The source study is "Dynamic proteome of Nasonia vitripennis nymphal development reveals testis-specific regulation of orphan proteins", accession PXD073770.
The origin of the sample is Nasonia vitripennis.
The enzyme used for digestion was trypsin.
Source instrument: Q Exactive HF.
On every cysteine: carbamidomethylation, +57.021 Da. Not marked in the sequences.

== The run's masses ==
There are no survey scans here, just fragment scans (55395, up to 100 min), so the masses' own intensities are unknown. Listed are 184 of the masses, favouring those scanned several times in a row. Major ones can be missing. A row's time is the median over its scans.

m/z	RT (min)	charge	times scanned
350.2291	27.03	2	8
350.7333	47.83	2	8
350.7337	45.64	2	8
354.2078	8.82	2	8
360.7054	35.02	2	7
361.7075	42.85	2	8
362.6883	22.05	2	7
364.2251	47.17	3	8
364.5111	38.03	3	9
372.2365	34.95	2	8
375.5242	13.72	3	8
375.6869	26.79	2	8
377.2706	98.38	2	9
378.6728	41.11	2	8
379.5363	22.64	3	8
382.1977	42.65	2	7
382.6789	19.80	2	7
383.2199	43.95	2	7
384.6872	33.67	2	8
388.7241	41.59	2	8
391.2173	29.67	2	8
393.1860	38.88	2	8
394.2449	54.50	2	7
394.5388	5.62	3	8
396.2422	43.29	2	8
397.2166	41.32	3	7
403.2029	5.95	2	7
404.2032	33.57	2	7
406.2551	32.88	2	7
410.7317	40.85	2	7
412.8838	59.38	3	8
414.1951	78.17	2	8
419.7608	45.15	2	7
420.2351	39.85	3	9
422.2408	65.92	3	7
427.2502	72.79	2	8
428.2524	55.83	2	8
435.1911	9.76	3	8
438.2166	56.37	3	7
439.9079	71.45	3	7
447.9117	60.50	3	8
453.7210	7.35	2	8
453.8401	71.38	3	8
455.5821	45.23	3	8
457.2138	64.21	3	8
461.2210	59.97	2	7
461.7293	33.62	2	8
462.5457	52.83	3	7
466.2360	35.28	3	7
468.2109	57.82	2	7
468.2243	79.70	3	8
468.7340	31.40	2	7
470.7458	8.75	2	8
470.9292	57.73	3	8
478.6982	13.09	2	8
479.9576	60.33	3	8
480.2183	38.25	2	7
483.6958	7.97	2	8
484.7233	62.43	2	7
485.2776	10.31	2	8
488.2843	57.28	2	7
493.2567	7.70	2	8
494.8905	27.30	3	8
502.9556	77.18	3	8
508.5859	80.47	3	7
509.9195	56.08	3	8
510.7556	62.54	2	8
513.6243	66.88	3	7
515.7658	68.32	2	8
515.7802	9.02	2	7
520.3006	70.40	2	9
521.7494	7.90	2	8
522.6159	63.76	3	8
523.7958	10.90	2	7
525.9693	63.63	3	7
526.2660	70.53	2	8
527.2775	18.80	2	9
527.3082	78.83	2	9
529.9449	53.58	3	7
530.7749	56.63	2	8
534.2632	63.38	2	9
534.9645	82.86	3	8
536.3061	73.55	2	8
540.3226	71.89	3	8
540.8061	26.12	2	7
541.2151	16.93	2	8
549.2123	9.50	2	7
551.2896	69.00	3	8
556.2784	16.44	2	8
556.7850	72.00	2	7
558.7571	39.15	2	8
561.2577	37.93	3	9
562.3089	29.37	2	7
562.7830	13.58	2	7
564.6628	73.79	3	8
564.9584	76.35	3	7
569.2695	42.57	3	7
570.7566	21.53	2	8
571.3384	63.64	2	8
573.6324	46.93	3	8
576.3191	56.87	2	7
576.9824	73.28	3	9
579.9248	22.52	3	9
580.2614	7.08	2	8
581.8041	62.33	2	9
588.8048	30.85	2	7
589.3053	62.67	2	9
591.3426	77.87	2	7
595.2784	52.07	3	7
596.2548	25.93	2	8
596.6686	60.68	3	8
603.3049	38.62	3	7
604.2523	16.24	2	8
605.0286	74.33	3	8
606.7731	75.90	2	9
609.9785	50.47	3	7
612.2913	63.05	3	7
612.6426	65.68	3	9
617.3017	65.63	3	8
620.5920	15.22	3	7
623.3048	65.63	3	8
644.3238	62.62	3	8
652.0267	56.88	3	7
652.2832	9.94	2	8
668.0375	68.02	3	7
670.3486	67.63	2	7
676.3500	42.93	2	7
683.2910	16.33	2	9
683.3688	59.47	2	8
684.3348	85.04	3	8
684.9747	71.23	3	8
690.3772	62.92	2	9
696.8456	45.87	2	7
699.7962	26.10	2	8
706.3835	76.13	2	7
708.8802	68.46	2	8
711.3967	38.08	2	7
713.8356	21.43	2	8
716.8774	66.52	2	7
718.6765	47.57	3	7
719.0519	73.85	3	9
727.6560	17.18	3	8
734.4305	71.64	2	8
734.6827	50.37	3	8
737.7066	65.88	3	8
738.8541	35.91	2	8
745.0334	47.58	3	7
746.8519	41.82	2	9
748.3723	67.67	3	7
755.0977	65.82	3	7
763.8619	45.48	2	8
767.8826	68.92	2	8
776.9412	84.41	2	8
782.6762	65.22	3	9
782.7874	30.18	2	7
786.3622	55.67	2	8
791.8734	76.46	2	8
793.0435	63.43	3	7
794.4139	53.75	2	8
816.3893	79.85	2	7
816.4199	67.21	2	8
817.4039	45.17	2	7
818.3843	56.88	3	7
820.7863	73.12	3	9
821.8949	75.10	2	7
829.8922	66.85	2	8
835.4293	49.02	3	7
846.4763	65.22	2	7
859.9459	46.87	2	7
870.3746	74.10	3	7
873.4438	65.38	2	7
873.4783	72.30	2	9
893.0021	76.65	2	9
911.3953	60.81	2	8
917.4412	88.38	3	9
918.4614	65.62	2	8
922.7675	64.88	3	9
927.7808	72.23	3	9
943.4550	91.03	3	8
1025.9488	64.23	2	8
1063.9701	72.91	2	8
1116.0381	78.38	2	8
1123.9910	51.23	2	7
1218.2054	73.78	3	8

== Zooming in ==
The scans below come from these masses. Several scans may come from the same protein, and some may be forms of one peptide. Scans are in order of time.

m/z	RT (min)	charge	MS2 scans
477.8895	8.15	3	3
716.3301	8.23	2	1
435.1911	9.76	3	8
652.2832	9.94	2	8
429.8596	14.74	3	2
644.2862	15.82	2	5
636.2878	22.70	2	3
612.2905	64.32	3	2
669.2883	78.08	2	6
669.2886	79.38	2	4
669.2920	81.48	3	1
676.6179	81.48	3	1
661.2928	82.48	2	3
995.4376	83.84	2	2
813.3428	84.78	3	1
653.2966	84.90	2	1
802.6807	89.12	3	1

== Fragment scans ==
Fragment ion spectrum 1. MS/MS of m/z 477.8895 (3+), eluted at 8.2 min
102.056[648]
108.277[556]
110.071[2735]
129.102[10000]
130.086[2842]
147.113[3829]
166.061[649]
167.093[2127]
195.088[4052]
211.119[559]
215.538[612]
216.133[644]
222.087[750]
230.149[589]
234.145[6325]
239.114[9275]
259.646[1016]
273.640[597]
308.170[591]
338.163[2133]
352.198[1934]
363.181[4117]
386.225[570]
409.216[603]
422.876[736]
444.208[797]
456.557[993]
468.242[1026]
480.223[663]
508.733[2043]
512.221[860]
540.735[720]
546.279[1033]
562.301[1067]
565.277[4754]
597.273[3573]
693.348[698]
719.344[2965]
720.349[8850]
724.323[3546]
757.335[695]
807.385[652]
What it could be:
- THLGHEM(+15.99)M(+15.99)GMKK [50%]
- THLGHEM(+15.99)MGM(+15.99)KK [25%]
- THLGHEMM(+15.99)GM(+15.99)KK [20%]
The site of the modification is ambiguous.
Annotation (best match):
y1: 147.113
y6: 757.335
y8^2: 512.221
y9^2: 540.735
y10^2: 597.273
y11^3: 444.208
b2: 239.114
b3: 352.198
b4: 409.216
b5: 546.279
b5^2: 273.640
b6^2: 338.163
y1-H2O: 129.102
y1-NH3: 130.086
y8-CH4SO^2: 480.223
y9-CH4SO^2: 508.733
y10-CH4SO^2: 565.277
a2: 211.119
prec-CH4SO^3: 456.557
int. HLG: 308.170
imm(E): 102.056
imm(H): 110.071

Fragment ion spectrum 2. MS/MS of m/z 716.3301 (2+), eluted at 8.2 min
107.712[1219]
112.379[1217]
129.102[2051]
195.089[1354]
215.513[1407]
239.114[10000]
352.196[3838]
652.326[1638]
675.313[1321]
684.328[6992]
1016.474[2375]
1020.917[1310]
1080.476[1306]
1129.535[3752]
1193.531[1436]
What it could be:
- THLGHEMM(+15.99)GM(+15.99)KK [40%]
- THLGHEM(+15.99)MGM(+15.99)KK [25%]
- THLGHEM(+15.99)M(+15.99)GMKK [25%]
The site of the modification is ambiguous.
Annotation (best match):
y9: 1080.476
y10: 1193.531
b2: 239.114
b3: 352.196
b6: 675.313
y1-H2O: 129.102
y10-CH4SO: 1129.535
prec-CH4SO^2: 684.328

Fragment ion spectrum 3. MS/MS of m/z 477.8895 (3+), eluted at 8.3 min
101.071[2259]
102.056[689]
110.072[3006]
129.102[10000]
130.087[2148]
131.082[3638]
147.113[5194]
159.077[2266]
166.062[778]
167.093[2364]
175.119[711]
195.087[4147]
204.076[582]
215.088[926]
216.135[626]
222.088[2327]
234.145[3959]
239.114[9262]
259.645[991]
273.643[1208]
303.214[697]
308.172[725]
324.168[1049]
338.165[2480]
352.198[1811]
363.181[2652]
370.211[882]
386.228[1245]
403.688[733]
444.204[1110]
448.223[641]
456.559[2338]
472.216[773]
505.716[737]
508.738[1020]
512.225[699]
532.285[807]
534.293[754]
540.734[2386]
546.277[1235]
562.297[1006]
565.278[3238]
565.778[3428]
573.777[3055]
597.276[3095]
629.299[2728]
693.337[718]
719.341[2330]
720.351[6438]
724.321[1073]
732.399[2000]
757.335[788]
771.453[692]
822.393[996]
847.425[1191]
What it could be:
- THLGHEMM(+15.99)GM(+15.99)KK [40%]
- THLGHEM(+15.99)M(+15.99)GMKK [30%]
- THLGHEM(+15.99)MGM(+15.99)KK [25%]
The site of the modification is ambiguous.
Annotation (best match):
y1: 147.113
y6: 757.335
y8^2: 512.225
y9^2: 540.734
y10^2: 597.276
y11^3: 444.204
b2: 239.114
b3: 352.198
b5: 546.277
b5^2: 273.643
b6^2: 338.165
b7^2: 403.688
b9^2: 505.716
y1-H2O: 129.102
y1-NH3: 130.087
y9-CH4SO^2: 508.738
y10-CH4SO^2: 565.278
prec-CH4SO^3: 456.559
prec-NH3^3: 472.216
int. HLG: 308.172
imm(E): 102.056
imm(H): 110.072
y10-CH4SO^2 13C: 565.778

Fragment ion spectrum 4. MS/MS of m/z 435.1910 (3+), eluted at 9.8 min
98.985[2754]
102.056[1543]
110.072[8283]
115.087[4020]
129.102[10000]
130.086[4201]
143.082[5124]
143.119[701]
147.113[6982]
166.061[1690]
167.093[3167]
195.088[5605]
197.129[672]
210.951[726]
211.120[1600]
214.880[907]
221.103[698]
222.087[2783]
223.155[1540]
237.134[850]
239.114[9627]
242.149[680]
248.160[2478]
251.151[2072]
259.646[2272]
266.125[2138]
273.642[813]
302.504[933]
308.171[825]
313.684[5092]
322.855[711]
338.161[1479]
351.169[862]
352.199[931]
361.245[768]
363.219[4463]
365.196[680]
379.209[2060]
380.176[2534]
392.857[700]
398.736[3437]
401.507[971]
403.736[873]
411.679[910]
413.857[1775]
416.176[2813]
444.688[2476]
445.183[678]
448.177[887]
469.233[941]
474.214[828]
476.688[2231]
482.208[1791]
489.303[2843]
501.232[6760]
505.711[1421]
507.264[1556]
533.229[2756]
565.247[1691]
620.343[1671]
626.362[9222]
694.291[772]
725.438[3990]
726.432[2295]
What it could be:
- THLGHEM(+15.99)MGM(+15.99)K [95%]
Annotation:
y1: 147.113
y3: 351.169
y4: 482.208
y7^2: 448.177
y8^2: 476.688
y9^2: 533.229
y10^3: 401.507
b2: 239.114
b3: 352.199
b5^2: 273.642
b6^2: 338.161
b7^2: 411.679
b9^2: 505.711
y1-H2O: 129.102
y1-NH3: 130.086
y5-CH4SO: 565.247
y6-CH4SO: 694.291
y7-CH4SO^2: 416.176
y8-CH4SO^2: 444.688
y9-CH4SO^2: 501.232
b2-H2O: 221.103
a2: 211.120
prec-CH4SO^3: 413.857
int. HLG: 308.171
imm(E): 102.056
imm(H): 110.072

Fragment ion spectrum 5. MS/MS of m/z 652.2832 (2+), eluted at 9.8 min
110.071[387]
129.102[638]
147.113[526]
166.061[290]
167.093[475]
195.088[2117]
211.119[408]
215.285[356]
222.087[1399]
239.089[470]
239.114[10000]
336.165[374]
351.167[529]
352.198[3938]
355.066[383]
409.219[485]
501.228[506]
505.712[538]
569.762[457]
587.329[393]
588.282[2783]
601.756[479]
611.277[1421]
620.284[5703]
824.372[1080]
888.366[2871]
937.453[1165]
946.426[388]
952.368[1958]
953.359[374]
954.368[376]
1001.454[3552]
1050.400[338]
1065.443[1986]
Same neutral mass as scan 4, at another charge and at about the same time. The peaks in common include scan 4's b2, b3, b9^2, y1 and y3.
What it could be:
- THLGHEM(+15.99)MGM(+15.99)K [60%]
- THLGHEMM(+15.99)GM(+15.99)K [35%]
The site of the modification is ambiguous.
Annotation (best match):
y1: 147.113
y3: 351.167
y8: 952.368
y9: 1065.443
y10^2: 601.756
b2: 239.114
b3: 352.198
b4: 409.219
b9^2: 505.712
y1-H2O: 129.102
y8-CH4SO: 888.366
y9-CH4SO: 1001.454
y10-CH4SO^2: 569.762
a2: 211.119
prec-CH4SO^2: 620.284
int. GH-CO: 167.093
int. GH: 195.088
imm(H): 110.071

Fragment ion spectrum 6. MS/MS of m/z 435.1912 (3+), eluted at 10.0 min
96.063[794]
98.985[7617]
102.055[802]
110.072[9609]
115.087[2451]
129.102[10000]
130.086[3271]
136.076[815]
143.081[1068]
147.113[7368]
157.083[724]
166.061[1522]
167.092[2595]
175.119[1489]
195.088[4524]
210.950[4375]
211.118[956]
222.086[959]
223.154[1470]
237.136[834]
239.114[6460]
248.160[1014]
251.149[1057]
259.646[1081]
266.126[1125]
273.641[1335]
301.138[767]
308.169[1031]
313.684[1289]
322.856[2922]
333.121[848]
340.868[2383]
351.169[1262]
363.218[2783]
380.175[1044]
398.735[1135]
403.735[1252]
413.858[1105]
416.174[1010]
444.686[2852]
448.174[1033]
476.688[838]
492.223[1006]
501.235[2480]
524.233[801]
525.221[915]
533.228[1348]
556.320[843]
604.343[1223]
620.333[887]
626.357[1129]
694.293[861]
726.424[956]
What it could be:
- THLGHEMM(+15.99)GM(+15.99)K [45%]
- THLGHEM(+15.99)MGM(+15.99)K [45%]
- THLGHEM(+15.99)M(+15.99)GMK [5%]
The site of the modification is ambiguous.
Annotation (best match):
y1: 147.113
y3: 351.169
y7^2: 448.174
y8^2: 476.688
y9^2: 533.228
b2: 239.114
b5^2: 273.641
y1-H2O: 129.102
y1-NH3: 130.086
y6-CH4SO: 694.293
y7-CH4SO^2: 416.174
y8-CH4SO^2: 444.686
a2: 211.118
prec-CH4SO^3: 413.858
int. HLG: 308.169
imm(E): 102.055
imm(H): 110.072

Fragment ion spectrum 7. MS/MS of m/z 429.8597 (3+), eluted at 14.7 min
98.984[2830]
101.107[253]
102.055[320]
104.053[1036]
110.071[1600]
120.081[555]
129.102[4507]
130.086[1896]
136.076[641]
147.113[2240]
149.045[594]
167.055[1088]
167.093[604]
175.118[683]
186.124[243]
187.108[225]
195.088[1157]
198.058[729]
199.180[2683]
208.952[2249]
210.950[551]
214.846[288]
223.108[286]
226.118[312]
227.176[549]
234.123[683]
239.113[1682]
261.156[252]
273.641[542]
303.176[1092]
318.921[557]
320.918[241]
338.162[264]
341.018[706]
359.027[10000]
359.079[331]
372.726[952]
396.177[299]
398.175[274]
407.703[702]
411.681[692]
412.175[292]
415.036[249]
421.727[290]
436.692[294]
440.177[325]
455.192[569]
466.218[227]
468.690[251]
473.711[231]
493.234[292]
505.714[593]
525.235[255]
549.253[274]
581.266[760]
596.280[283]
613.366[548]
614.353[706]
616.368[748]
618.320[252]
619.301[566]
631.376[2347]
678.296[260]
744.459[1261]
Against scan 4, the neutral mass is about 15.99 Da lighter. Shared peaks include that scan's b2, b5^2, b6^2, b7^2, b9^2 and y1. Moved by the same mass, divided by the ion's charge: scan 4's y4 to 466.218, y7^2 to 440.177, y8^2 to 468.690, y9^2 to 525.235, y10^3 to 396.177.
What it could be:
- THLGHEM(+15.99)MGMK [98%]
Annotation:
y1: 147.113
y4: 466.218
y7^2: 440.177
y8^2: 468.690
y9^2: 525.235
y10^3: 396.177
b2: 239.113
b5^2: 273.641
b6^2: 338.162
b7^2: 411.681
b9^2: 505.714
y1-H2O: 129.102
y1-NH3: 130.086
y5-CH4SO: 549.253
y6-CH4SO: 678.296
y8-CH4SO^2: 436.692
y9-CH4SO^2: 493.234
imm(K): 101.107
imm(E): 102.055
imm(M): 104.053
imm(H): 110.071

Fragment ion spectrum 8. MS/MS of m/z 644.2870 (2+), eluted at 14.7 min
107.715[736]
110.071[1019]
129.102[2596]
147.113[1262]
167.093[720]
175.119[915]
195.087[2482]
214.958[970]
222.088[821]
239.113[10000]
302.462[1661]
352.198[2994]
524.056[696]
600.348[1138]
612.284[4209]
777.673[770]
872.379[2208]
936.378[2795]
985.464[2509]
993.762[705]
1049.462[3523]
What it could be:
- THLGHEM(+15.99)MGMK [35%]
- THLGHEMM(+15.99)GMK [30%]
- THLGHEMMGM(+15.99)K [25%]
The site of the modification is ambiguous.
Annotation (best match):
y1: 147.113
y8: 936.378
y9: 1049.462
b2: 239.113
b3: 352.198
y1-H2O: 129.102
y8-CH4SO: 872.379
y9-CH4SO: 985.464
prec-CH4SO^2: 612.284
int. GH-CO: 167.093
int. GH: 195.087
imm(H): 110.071

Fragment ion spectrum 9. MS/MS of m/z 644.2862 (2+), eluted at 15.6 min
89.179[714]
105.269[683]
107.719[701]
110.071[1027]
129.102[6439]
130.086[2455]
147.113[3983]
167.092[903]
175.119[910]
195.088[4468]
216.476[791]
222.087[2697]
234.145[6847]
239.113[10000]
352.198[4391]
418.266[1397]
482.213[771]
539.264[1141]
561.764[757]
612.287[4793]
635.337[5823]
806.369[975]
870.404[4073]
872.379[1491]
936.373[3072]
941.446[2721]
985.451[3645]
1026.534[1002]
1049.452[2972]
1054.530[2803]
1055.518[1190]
Compared with scan 4, this peptide measures about 15.99 Da lighter. The peaks in common include scan 4's b2, b3, y1 and y4.
What it could be:
- THLGHEMM(+15.99)GMK [55%]
- THLGHEMMGM(+15.99)K [25%]
- THLGHEM(+15.99)MGMK [10%]
The site of the modification is ambiguous.
Annotation (best match):
y1: 147.113
y4: 482.213
y8: 936.373
y9: 1049.452
b2: 239.113
b3: 352.198
y1-H2O: 129.102
y1-NH3: 130.086
y8-CH4SO: 872.379
prec-CH4SO^2: 612.287
imm(H): 110.071

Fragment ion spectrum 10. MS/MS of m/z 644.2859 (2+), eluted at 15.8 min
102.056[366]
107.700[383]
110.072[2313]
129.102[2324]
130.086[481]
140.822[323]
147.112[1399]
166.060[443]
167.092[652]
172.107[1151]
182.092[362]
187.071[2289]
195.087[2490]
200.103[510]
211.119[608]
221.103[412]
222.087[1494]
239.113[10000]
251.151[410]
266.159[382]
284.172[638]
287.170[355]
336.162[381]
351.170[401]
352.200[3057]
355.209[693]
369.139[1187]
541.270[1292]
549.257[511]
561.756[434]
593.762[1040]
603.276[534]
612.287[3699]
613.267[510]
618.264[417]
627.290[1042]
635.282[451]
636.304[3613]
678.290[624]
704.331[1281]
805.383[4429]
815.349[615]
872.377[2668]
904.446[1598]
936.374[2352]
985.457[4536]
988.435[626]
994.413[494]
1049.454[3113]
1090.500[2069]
Against scan 4, the neutral mass is about 15.99 Da lighter. Recurring here: scan 4's b2, b3, y1 and y3.
What it could be:
- THLGHEMMGM(+15.99)K [95%]
Annotation:
y1: 147.112
y3: 351.170
y8: 936.374
y9: 1049.454
y10^2: 593.762
b2: 239.113
b3: 352.200
b9: 994.413
y1-H2O: 129.102
y1-NH3: 130.086
y3-CH4SO: 287.170
y6-CH4SO: 678.290
y7-CH4SO: 815.349
y8-CH4SO: 872.377
y9-CH4SO: 985.457
b2-H2O: 221.103
a2: 211.119
prec-CH4SO^2: 612.287
prec-H2O^2: 635.282
imm(E): 102.056
imm(H): 110.072

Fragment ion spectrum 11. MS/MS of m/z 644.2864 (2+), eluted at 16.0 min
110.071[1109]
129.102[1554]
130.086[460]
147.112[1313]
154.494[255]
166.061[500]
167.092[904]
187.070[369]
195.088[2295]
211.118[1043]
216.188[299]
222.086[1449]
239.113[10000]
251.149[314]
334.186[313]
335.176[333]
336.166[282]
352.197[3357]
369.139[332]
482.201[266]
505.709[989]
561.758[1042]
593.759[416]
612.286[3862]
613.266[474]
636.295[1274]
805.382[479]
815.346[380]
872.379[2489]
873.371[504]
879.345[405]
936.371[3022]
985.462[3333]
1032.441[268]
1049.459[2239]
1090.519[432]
Same neutral mass as scan 7, in a different charge state. A modification may sit on another residue here, which would move the fragments between the two sites. The peaks in common include that scan's b2, b9^2 and y1.
What it could be:
- THLGHEMM(+15.99)GMK [80%]
- THLGHEM(+15.99)MGMK [20%]
The site of the modification is ambiguous.
Annotation (best match):
y1: 147.112
y3: 335.176
y4: 482.201
y7: 879.345
y8: 936.371
y9: 1049.459
y10^2: 593.759
b2: 239.113
b3: 352.197
b9^2: 505.709
y1-H2O: 129.102
y1-NH3: 130.086
y7-CH4SO: 815.346
y9-CH4SO: 985.462
y9-NH3: 1032.441
y10-CH4SO^2: 561.758
b3-H2O: 334.186
a2: 211.118
prec-CH4SO^2: 612.286
int. GH-CO: 167.092
int. GH: 195.088
int. HL: 251.149
imm(H): 110.071

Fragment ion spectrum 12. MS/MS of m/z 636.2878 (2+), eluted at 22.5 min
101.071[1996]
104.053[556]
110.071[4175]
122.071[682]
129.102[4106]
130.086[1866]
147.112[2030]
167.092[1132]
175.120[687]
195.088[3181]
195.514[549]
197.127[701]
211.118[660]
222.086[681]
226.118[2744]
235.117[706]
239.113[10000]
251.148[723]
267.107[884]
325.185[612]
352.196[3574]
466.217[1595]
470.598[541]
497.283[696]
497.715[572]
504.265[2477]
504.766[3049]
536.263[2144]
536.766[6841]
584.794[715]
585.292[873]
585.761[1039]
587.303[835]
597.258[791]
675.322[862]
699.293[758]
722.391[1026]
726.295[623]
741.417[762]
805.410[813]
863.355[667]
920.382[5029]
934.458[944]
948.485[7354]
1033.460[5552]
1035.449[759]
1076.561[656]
Compared with scan 10, this peptide measures about 16.00 Da lighter. Recurring here: that scan's b2, b3 and y1. Moved by the same mass, divided by the ion's charge: that scan's y8 to 920.382, y9 to 1033.460, y10^2 to 585.761.
What it could be:
- THLGHEMMGMK [99%]
Annotation:
y1: 147.112
y4: 466.217
y5: 597.258
y6: 726.295
y7: 863.355
y8: 920.382
y9: 1033.460
y10^2: 585.761
b2: 239.113
b3: 352.196
b6: 675.322
b9^2: 497.715
y1-H2O: 129.102
y1-NH3: 130.086
a2: 211.118
int. GH-CO: 167.092
int. GH: 195.088
int. HL: 251.148
int. HE: 267.107
imm(M): 104.053
imm(H): 110.071

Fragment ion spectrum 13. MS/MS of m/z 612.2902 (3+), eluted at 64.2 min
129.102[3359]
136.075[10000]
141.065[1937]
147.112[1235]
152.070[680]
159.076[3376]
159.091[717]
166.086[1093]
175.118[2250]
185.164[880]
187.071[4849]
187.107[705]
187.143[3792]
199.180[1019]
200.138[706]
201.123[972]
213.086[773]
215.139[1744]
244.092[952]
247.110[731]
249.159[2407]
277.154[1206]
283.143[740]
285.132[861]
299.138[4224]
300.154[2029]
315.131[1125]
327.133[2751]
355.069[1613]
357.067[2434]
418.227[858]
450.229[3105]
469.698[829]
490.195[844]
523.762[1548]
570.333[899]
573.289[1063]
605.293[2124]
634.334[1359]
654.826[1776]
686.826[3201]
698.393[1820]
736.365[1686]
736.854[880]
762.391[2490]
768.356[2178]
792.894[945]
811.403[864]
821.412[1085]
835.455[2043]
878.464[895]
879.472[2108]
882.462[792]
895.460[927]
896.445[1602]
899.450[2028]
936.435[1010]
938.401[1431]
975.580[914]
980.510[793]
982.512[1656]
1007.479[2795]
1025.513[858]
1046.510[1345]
What it could be:
- GELYYYFHQQLM(+15.99)AR [99%]
Annotation:
y1: 175.118
y5: 634.334
y6: 762.391
y7: 899.450
y7^2: 450.229
y8: 1046.510
y8^2: 523.762
y9^2: 605.293
y10^2: 686.826
y11^2: 768.356
b2: 187.071
b3: 300.154
y5-CH4SO: 570.333
y6-CH4SO: 698.393
y7-CH4SO: 835.455
y7-CH4SO^2: 418.227
y10-CH4SO^2: 654.826
a2: 159.076
int. YYY: 490.195
imm(Y): 136.075

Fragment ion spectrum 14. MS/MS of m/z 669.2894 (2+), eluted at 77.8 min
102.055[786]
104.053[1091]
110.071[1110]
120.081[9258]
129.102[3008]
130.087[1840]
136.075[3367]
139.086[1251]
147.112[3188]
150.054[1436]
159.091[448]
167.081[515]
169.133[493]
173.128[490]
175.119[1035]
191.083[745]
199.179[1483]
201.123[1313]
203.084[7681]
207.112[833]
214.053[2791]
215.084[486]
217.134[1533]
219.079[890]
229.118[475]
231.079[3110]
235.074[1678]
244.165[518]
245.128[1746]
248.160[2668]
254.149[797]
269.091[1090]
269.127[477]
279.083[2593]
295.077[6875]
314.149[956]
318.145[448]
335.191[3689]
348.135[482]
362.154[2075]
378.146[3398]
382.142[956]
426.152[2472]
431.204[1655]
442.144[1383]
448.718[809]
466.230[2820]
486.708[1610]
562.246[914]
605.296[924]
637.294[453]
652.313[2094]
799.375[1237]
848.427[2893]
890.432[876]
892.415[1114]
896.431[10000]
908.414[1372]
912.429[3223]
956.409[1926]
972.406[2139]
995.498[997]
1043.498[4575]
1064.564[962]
What it could be:
- M(+15.99)M(+15.99)FPFWMSTK [99%]
Annotation:
y1: 147.112
y2: 248.160
y3: 335.191
y4: 466.230
y5: 652.313
y6: 799.375
y7: 896.431
y7^2: 448.718
y8: 1043.498
b2: 295.077
b3: 442.144
y1-H2O: 129.102
y1-NH3: 130.087
y5-NH3^2: 318.145
b2-CH4SO: 231.079
b3-CH4SO: 378.146
int. MS-CO: 191.083
int. FP-CO: 217.134
int. MS: 219.079
int. FP: 245.128
int. PFW: 431.204
int. PFWM: 562.246
imm(M): 104.053
imm(F): 120.081
imm(W): 159.091

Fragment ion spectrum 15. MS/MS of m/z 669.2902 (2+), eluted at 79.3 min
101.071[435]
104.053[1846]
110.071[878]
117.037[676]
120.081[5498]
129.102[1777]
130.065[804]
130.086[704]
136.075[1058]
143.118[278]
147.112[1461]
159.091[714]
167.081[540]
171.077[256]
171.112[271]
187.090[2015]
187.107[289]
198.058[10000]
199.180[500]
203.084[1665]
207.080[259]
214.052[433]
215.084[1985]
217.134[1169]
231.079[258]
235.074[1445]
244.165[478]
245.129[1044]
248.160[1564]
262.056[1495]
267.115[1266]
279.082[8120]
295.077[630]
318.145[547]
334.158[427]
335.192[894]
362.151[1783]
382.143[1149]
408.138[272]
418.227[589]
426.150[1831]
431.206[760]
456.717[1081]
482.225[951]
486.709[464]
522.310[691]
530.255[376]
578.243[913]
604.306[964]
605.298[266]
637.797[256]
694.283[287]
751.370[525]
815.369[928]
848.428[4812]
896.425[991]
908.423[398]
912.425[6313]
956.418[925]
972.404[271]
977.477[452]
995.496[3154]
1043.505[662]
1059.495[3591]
The same precursor as scan 14. A modification may sit on another residue here, which would move the fragments between the two sites. Shared peaks include that scan's y1, y2 and y3.
What it could be:
- MM(+15.99)FPFWM(+15.99)STK [85%]
- M(+15.99)MFPFWM(+15.99)STK [15%]
The site of the modification is ambiguous.
Annotation (best match):
y1: 147.112
y2: 248.160
y3: 335.192
y4: 482.225
y6: 815.369
y7: 912.425
y7^2: 456.717
y8: 1059.495
y8^2: 530.255
b2: 279.082
b3: 426.150
y1-H2O: 129.102
y1-NH3: 130.086
y4-CH4SO: 418.227
y5-CH4SO: 604.306
y6-CH4SO: 751.370
y7-CH4SO: 848.428
y8-CH4SO: 995.496
b2-CH4SO: 215.084
b3-CH4SO: 362.151
b3-H2O: 408.138
int. M(+15.99)S-CO: 207.080
int. FP-CO: 217.134
int. M(+15.99)S: 235.074
int. FP: 245.129
int. PFW: 431.206
int. PFWM(+15.99): 578.243
imm(M): 104.053
imm(F): 120.081
imm(W): 159.091

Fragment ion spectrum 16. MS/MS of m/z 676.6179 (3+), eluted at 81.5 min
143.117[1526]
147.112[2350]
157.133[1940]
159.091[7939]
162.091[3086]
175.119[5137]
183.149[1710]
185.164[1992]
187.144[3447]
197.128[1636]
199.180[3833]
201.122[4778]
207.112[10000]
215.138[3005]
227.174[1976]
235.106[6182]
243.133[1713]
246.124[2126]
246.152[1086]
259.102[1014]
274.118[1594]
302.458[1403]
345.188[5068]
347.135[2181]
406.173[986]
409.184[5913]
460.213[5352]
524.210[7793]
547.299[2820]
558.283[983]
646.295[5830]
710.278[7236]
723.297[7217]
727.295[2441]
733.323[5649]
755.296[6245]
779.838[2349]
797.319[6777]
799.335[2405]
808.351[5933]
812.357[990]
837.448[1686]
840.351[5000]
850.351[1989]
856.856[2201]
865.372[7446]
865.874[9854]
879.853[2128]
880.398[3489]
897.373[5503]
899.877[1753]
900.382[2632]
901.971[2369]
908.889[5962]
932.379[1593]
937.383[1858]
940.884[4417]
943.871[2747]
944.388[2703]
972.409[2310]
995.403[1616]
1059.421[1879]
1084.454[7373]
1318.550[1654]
What it could be:
- FSNGLGEIEDFSWDSM(+15.99)R with a sodium ion in place of a proton (+21.982 Da) (unlocalised) [90%]
Annotation:
y1: 175.119
y3: 409.184
y4: 524.210
y6: 797.319
y7: 944.388
y8: 1059.421
y12^2: 755.296
y14^2: 840.351
y15^2: 897.373
y16^2: 940.884
b2: 235.106
b4: 406.173
b7: 727.295
b10: 1084.454
b12: 1318.550
y3-CH4SO: 345.188
y4-CH4SO: 460.213
y5-CH4SO: 646.295
y5-NH3^2: 347.135
y6-CH4SO: 733.323
y12-CH4SO^2: 723.297
y14-CH4SO^2: 808.351
y15-CH4SO^2: 865.372
y16-CH4SO^2: 908.889
y16-NH3^2: 932.379
b7-NH3: 710.278
a2: 207.112
int. IE-CO: 215.138
int. IE: 243.133
int. SW-CO: 246.124
int. SNG: 259.102
int. SW: 274.118
imm(W): 159.091
y15-CH4SO^2 13C: 865.874

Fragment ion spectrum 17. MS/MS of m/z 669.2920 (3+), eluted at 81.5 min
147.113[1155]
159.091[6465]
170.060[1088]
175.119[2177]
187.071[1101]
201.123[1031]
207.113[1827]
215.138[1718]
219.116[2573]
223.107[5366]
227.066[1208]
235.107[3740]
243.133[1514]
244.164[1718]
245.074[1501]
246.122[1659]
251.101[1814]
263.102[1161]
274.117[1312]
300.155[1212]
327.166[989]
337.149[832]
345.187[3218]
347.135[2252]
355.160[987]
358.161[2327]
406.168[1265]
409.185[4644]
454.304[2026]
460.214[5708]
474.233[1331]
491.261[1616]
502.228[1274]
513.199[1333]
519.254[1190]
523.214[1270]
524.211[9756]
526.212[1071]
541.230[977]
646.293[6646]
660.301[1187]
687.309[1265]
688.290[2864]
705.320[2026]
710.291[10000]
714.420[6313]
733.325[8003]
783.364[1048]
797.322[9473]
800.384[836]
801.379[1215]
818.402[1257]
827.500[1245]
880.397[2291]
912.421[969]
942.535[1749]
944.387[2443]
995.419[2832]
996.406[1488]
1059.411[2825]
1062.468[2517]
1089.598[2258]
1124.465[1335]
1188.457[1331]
Relative to scan 16, the neutral mass is about 21.98 Da lighter. Shared peaks include that scan's b2, b4, y1, y3, y4, y6, y7 and y8. Shifted by that mass: scan 16's b7 to 705.320, b10 to 1062.468.
What it could be:
- FSNGLGEIEDFSWDSM(+15.99)R [99%]
Annotation:
y1: 175.119
y3: 409.185
y4: 524.211
y5: 710.291
y6: 797.322
y7: 944.387
y8: 1059.411
y9: 1188.457
b2: 235.107
b4: 406.168
b5: 519.254
b7: 705.320
b8: 818.402
b10: 1062.468
y3-CH4SO: 345.187
y4-CH4SO: 460.214
y5-CH4SO: 646.293
y5-NH3^2: 347.135
y6-CH4SO: 733.325
y7-CH4SO: 880.397
y8-CH4SO: 995.419
y9-CH4SO: 1124.465
b5-NH3: 502.228
b7-H2O: 687.309
b7-NH3: 688.290
b8-H2O: 800.384
b8-NH3: 801.379
a2: 207.113
a5: 491.261
int. GE: 187.071
int. EI-CO: 215.138
int. ED-H2O: 227.066
int. EI: 243.133
int. ED: 245.074
int. SW-CO: 246.122
int. DF: 263.102
int. SW: 274.117
int. LGE: 300.155
int. IED: 358.161
imm(W): 159.091

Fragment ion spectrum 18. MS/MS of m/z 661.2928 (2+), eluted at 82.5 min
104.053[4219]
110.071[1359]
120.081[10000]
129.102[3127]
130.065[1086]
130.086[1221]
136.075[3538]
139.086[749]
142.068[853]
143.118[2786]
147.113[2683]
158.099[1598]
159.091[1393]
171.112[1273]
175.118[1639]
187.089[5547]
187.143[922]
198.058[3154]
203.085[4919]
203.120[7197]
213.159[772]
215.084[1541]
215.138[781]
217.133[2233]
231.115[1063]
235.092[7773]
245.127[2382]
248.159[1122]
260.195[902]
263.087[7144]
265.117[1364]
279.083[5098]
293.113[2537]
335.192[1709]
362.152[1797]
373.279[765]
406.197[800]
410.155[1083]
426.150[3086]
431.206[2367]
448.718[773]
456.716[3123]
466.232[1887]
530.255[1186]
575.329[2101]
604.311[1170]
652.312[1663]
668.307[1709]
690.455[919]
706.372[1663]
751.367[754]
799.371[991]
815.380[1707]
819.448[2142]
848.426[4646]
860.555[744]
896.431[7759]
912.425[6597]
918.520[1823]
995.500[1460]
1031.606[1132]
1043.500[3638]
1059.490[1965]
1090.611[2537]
Relative to scan 14, this peptide measures about 15.99 Da lighter. Shared peaks include scan 14's y1, y2, y3, y4, y5, y7, y7^2 and y8. Shifted by that mass: scan 14's b2 to 279.083, b3 to 426.150.
What it could be:
- MM(+15.99)FPFWMSTK [50%]
- M(+15.99)MFPFWMSTK [40%]
The site of the modification is ambiguous.
Annotation (best match):
y1: 147.113
y2: 248.159
y3: 335.192
y4: 466.232
y5: 652.312
y7: 896.431
y7^2: 448.718
y8: 1043.500
b2: 279.083
b3: 426.150
y1-H2O: 129.102
y1-NH3: 130.086
b2-CH4SO: 215.084
b3-CH4SO: 362.152
int. PFW: 431.206
imm(M): 104.053
imm(F): 120.081
imm(W): 159.091

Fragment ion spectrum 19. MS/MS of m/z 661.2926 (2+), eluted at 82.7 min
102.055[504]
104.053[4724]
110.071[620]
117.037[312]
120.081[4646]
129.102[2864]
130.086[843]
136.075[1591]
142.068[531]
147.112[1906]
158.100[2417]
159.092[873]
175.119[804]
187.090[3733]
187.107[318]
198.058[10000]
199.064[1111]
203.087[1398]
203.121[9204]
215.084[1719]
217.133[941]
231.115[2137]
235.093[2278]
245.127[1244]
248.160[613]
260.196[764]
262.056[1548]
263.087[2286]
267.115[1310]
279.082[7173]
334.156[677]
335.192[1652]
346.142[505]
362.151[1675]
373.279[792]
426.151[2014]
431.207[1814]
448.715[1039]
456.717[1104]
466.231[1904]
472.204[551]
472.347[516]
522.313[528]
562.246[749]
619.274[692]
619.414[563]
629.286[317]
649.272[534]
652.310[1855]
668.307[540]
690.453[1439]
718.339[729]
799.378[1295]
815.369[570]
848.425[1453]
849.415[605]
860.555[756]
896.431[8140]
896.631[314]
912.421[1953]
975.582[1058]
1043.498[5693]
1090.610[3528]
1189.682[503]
Compared with scan 14, this peptide measures about 15.99 Da lighter. Recurring here: scan 14's y2, y3, y4, y5, y6, y7, y7^2 and y8. Shifted by that mass: that scan's b2 to 279.082, b3 to 426.151.
What it could be:
- MM(+15.99)FPFWMSTK [85%]
- M(+15.99)MFPFWMSTK [15%]
The site of the modification is ambiguous.
Annotation (best match):
y1: 147.112
y2: 248.160
y3: 335.192
y4: 466.231
y5: 652.310
y6: 799.378
y7: 896.431
y7^2: 448.715
y8: 1043.498
b2: 279.082
b3: 426.151
y1-H2O: 129.102
y1-NH3: 130.086
b2-CH4SO: 215.084
b3-CH4SO: 362.151
int. PFW: 431.207
int. PFWM: 562.246
imm(M): 104.053
imm(F): 120.081
imm(W): 159.092

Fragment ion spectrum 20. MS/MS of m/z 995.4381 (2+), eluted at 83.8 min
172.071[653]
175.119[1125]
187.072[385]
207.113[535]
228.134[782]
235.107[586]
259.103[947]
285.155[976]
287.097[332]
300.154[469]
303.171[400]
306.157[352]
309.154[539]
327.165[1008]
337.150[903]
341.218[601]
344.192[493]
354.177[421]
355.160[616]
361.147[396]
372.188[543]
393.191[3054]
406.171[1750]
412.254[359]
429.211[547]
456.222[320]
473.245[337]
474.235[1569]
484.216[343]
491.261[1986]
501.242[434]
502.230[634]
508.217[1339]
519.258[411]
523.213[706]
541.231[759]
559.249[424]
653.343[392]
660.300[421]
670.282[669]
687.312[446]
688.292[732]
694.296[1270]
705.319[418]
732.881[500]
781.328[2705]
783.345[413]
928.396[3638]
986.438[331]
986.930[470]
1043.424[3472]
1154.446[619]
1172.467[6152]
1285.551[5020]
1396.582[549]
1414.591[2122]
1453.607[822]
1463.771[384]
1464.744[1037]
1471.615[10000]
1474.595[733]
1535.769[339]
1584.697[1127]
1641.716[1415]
Relative to scan 17, the neutral mass is about 15.99 Da lighter. Recurring here: that scan's b2, b4, b5, b7 and y1. Moved by the same mass: that scan's y3 to 393.191, y4 to 508.217, y5 to 694.296, y6 to 781.328, y7 to 928.396.
What it could be:
- FSNGLGEIEDFSWDSMR [99%]
Annotation:
y1: 175.119
y2: 306.157
y3: 393.191
y4: 508.217
y5: 694.296
y6: 781.328
y7: 928.396
y8: 1043.424
y9: 1172.467
y10: 1285.551
y11: 1414.591
y12: 1471.615
y13: 1584.697
y14: 1641.716
b2: 235.107
b4: 406.171
b5: 519.258
b7: 705.319
y9-H2O: 1154.446
y11-H2O: 1396.582
y12-H2O: 1453.607
b5-H2O: 501.242
b5-NH3: 502.230
b6-NH3: 559.249
b7-H2O: 687.312
b7-NH3: 688.292
a2: 207.113
a5: 491.261
prec-H2O^2: 986.438
int. NG: 172.071
int. GE: 187.072
int. GLG: 228.134
int. SNG: 259.103
int. NGL: 285.155
int. LGE: 300.154
int. SNGL: 372.188

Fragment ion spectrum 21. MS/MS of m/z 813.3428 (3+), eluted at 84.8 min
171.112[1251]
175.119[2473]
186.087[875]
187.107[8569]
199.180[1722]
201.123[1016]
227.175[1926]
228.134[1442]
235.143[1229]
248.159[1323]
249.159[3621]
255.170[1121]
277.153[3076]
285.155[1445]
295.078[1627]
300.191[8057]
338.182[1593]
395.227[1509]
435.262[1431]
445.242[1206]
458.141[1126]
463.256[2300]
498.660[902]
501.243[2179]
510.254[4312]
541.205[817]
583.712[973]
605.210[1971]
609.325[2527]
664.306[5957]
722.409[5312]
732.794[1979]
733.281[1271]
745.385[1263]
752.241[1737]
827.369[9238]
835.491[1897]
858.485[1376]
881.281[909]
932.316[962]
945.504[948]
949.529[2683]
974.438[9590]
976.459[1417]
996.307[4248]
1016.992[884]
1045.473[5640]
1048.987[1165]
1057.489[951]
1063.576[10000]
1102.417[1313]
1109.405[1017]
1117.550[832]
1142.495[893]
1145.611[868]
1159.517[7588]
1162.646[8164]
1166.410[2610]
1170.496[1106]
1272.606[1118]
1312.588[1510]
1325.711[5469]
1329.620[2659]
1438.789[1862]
What it could be:
- M(+31.99)MYFM(+15.99)EDIGLNAFYYYYR [55%]
- MM(+31.99)YFM(+15.99)EDIGLNAFYYYYR [35%]
The site of the modification is ambiguous.
Annotation (best match):
y1: 175.119
y2: 338.182
y3: 501.243
y4: 664.306
y5: 827.369
y6: 974.438
y7: 1045.473
y8: 1159.517
y9: 1272.606
y10: 1329.620
b2: 295.078
b3: 458.141
b4: 605.210
b5: 752.241
b6: 881.281
b7: 996.307
b8: 1109.405
b9: 1166.410
y8-NH3: 1142.495
y10-NH3: 1312.588
b7-CH4SO: 932.316
b9-CH4SO: 1102.417
int. GLN: 285.155

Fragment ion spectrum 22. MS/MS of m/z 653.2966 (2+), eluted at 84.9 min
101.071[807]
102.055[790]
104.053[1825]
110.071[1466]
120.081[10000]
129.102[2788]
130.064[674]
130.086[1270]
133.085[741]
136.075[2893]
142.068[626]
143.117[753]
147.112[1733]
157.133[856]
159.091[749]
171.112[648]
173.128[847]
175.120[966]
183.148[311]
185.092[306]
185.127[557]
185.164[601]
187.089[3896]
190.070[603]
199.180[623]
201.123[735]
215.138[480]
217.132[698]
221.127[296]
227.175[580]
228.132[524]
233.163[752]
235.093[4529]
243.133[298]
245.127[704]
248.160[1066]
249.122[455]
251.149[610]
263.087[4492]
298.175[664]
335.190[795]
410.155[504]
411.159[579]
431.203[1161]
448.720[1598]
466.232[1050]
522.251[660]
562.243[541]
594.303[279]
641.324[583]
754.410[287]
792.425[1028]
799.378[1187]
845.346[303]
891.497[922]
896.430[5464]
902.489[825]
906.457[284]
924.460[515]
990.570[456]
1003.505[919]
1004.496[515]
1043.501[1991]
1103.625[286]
Relative to scan 19, this peptide measures about 15.99 Da lighter. Recurring here: scan 19's y1, y2, y3, y4, y6, y7, y7^2 and y8. Shifted by that mass: that scan's b2 to 263.087, b3 to 410.155.
What it could be:
- MMFPFWMSTK [99%]
Annotation:
y1: 147.112
y2: 248.160
y3: 335.190
y4: 466.232
y6: 799.378
y7: 896.430
y7^2: 448.720
y8: 1043.501
y8^2: 522.251
b2: 263.087
b3: 410.155
y1-H2O: 129.102
y1-NH3: 130.086
a2: 235.093
int. FP-CO: 217.132
int. FP: 245.127
int. PFW: 431.203
int. PFWM: 562.243
imm(M): 104.053
imm(F): 120.081
imm(W): 159.091

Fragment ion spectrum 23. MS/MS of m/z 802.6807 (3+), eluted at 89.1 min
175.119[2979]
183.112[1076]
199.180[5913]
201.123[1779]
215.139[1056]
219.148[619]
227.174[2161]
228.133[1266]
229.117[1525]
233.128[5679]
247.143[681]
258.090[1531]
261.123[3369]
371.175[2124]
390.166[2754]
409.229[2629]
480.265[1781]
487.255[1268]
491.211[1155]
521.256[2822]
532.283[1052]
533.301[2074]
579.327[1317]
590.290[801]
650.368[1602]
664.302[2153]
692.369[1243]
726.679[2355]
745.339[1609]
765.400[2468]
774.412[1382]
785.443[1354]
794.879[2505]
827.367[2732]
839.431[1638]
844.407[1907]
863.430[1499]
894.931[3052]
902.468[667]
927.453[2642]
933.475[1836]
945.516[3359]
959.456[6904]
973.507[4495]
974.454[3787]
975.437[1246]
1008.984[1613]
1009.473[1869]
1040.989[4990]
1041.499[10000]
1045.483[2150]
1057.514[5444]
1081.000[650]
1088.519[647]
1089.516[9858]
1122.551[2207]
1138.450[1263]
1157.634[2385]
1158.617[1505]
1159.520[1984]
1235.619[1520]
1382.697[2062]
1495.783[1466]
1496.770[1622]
What it could be:
- MMYFM(+15.99)EDIGLNAFYYYYR [50%]
- MM(+15.99)YFMEDIGLNAFYYYYR [30%]
- M(+15.99)MYFMEDIGLNAFYYYYR [10%]
The site of the modification is ambiguous.
Annotation (best match):
y1: 175.119
y4: 664.302
y5: 827.367
y6: 974.454
y7: 1045.483
y8: 1159.520

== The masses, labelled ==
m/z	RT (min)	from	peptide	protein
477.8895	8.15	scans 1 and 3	THLGHEM(+15.99)M(+15.99)GMKK (site uncertain)	Uncharacterized protein (A0A7M7TCF4)
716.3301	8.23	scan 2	THLGHEMM(+15.99)GM(+15.99)KK (site uncertain)	Uncharacterized protein (A0A7M7TCF4)
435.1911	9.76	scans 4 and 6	THLGHEM(+15.99)MGM(+15.99)K	Uncharacterized protein (A0A7M7TCF4)
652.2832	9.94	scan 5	THLGHEM(+15.99)MGM(+15.99)K (site uncertain)	Uncharacterized protein (A0A7M7TCF4)
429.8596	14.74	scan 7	THLGHEM(+15.99)MGMK	Uncharacterized protein (A0A7M7TCF4)
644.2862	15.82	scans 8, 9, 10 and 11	THLGHEMMGM(+15.99)K	Uncharacterized protein (A0A7M7TCF4)
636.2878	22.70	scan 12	THLGHEMMGMK	Uncharacterized protein (A0A7M7TCF4)
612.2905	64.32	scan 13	GELYYYFHQQLM(+15.99)AR	Uncharacterized protein (A0A7M7TCF4)
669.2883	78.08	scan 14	M(+15.99)M(+15.99)FPFWMSTK	Uncharacterized protein (A0A7M7TCF4)
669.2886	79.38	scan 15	MM(+15.99)FPFWM(+15.99)STK (site uncertain)	Uncharacterized protein (A0A7M7TCF4)
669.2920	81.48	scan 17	FSNGLGEIEDFSWDSM(+15.99)R	Uncharacterized protein (A0A7M7TCF4)
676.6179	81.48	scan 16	FSNGLGEIEDFSWDSM(+15.99)R with a sodium ion in place of a proton (+21.982 Da) (unlocalised)	Uncharacterized protein (A0A7M7TCF4)
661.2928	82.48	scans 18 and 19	MM(+15.99)FPFWMSTK (site uncertain)	Uncharacterized protein (A0A7M7TCF4)
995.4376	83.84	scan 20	FSNGLGEIEDFSWDSMR	Uncharacterized protein (A0A7M7TCF4)
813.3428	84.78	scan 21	M(+31.99)MYFM(+15.99)EDIGLNAFYYYYR (site uncertain)	Uncharacterized protein (A0A7M7TCF4)
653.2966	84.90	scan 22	MMFPFWMSTK	Uncharacterized protein (A0A7M7TCF4)
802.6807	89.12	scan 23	MMYFM(+15.99)EDIGLNAFYYYYR (site uncertain)	Uncharacterized protein (A0A7M7TCF4)

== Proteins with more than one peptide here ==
- Scans 1, 2, 3, 4, 5, 6, 7, 8, 9, 10, 11, 12, 13, 14, 15, 16, 17, 18, 19, 20, 21, 22 and 23: 6 peptides of Uncharacterized protein (A0A7M7TCF4). These scans cover residues 197-208, 239-266, 276-289 and 295-311 of its 782 residues.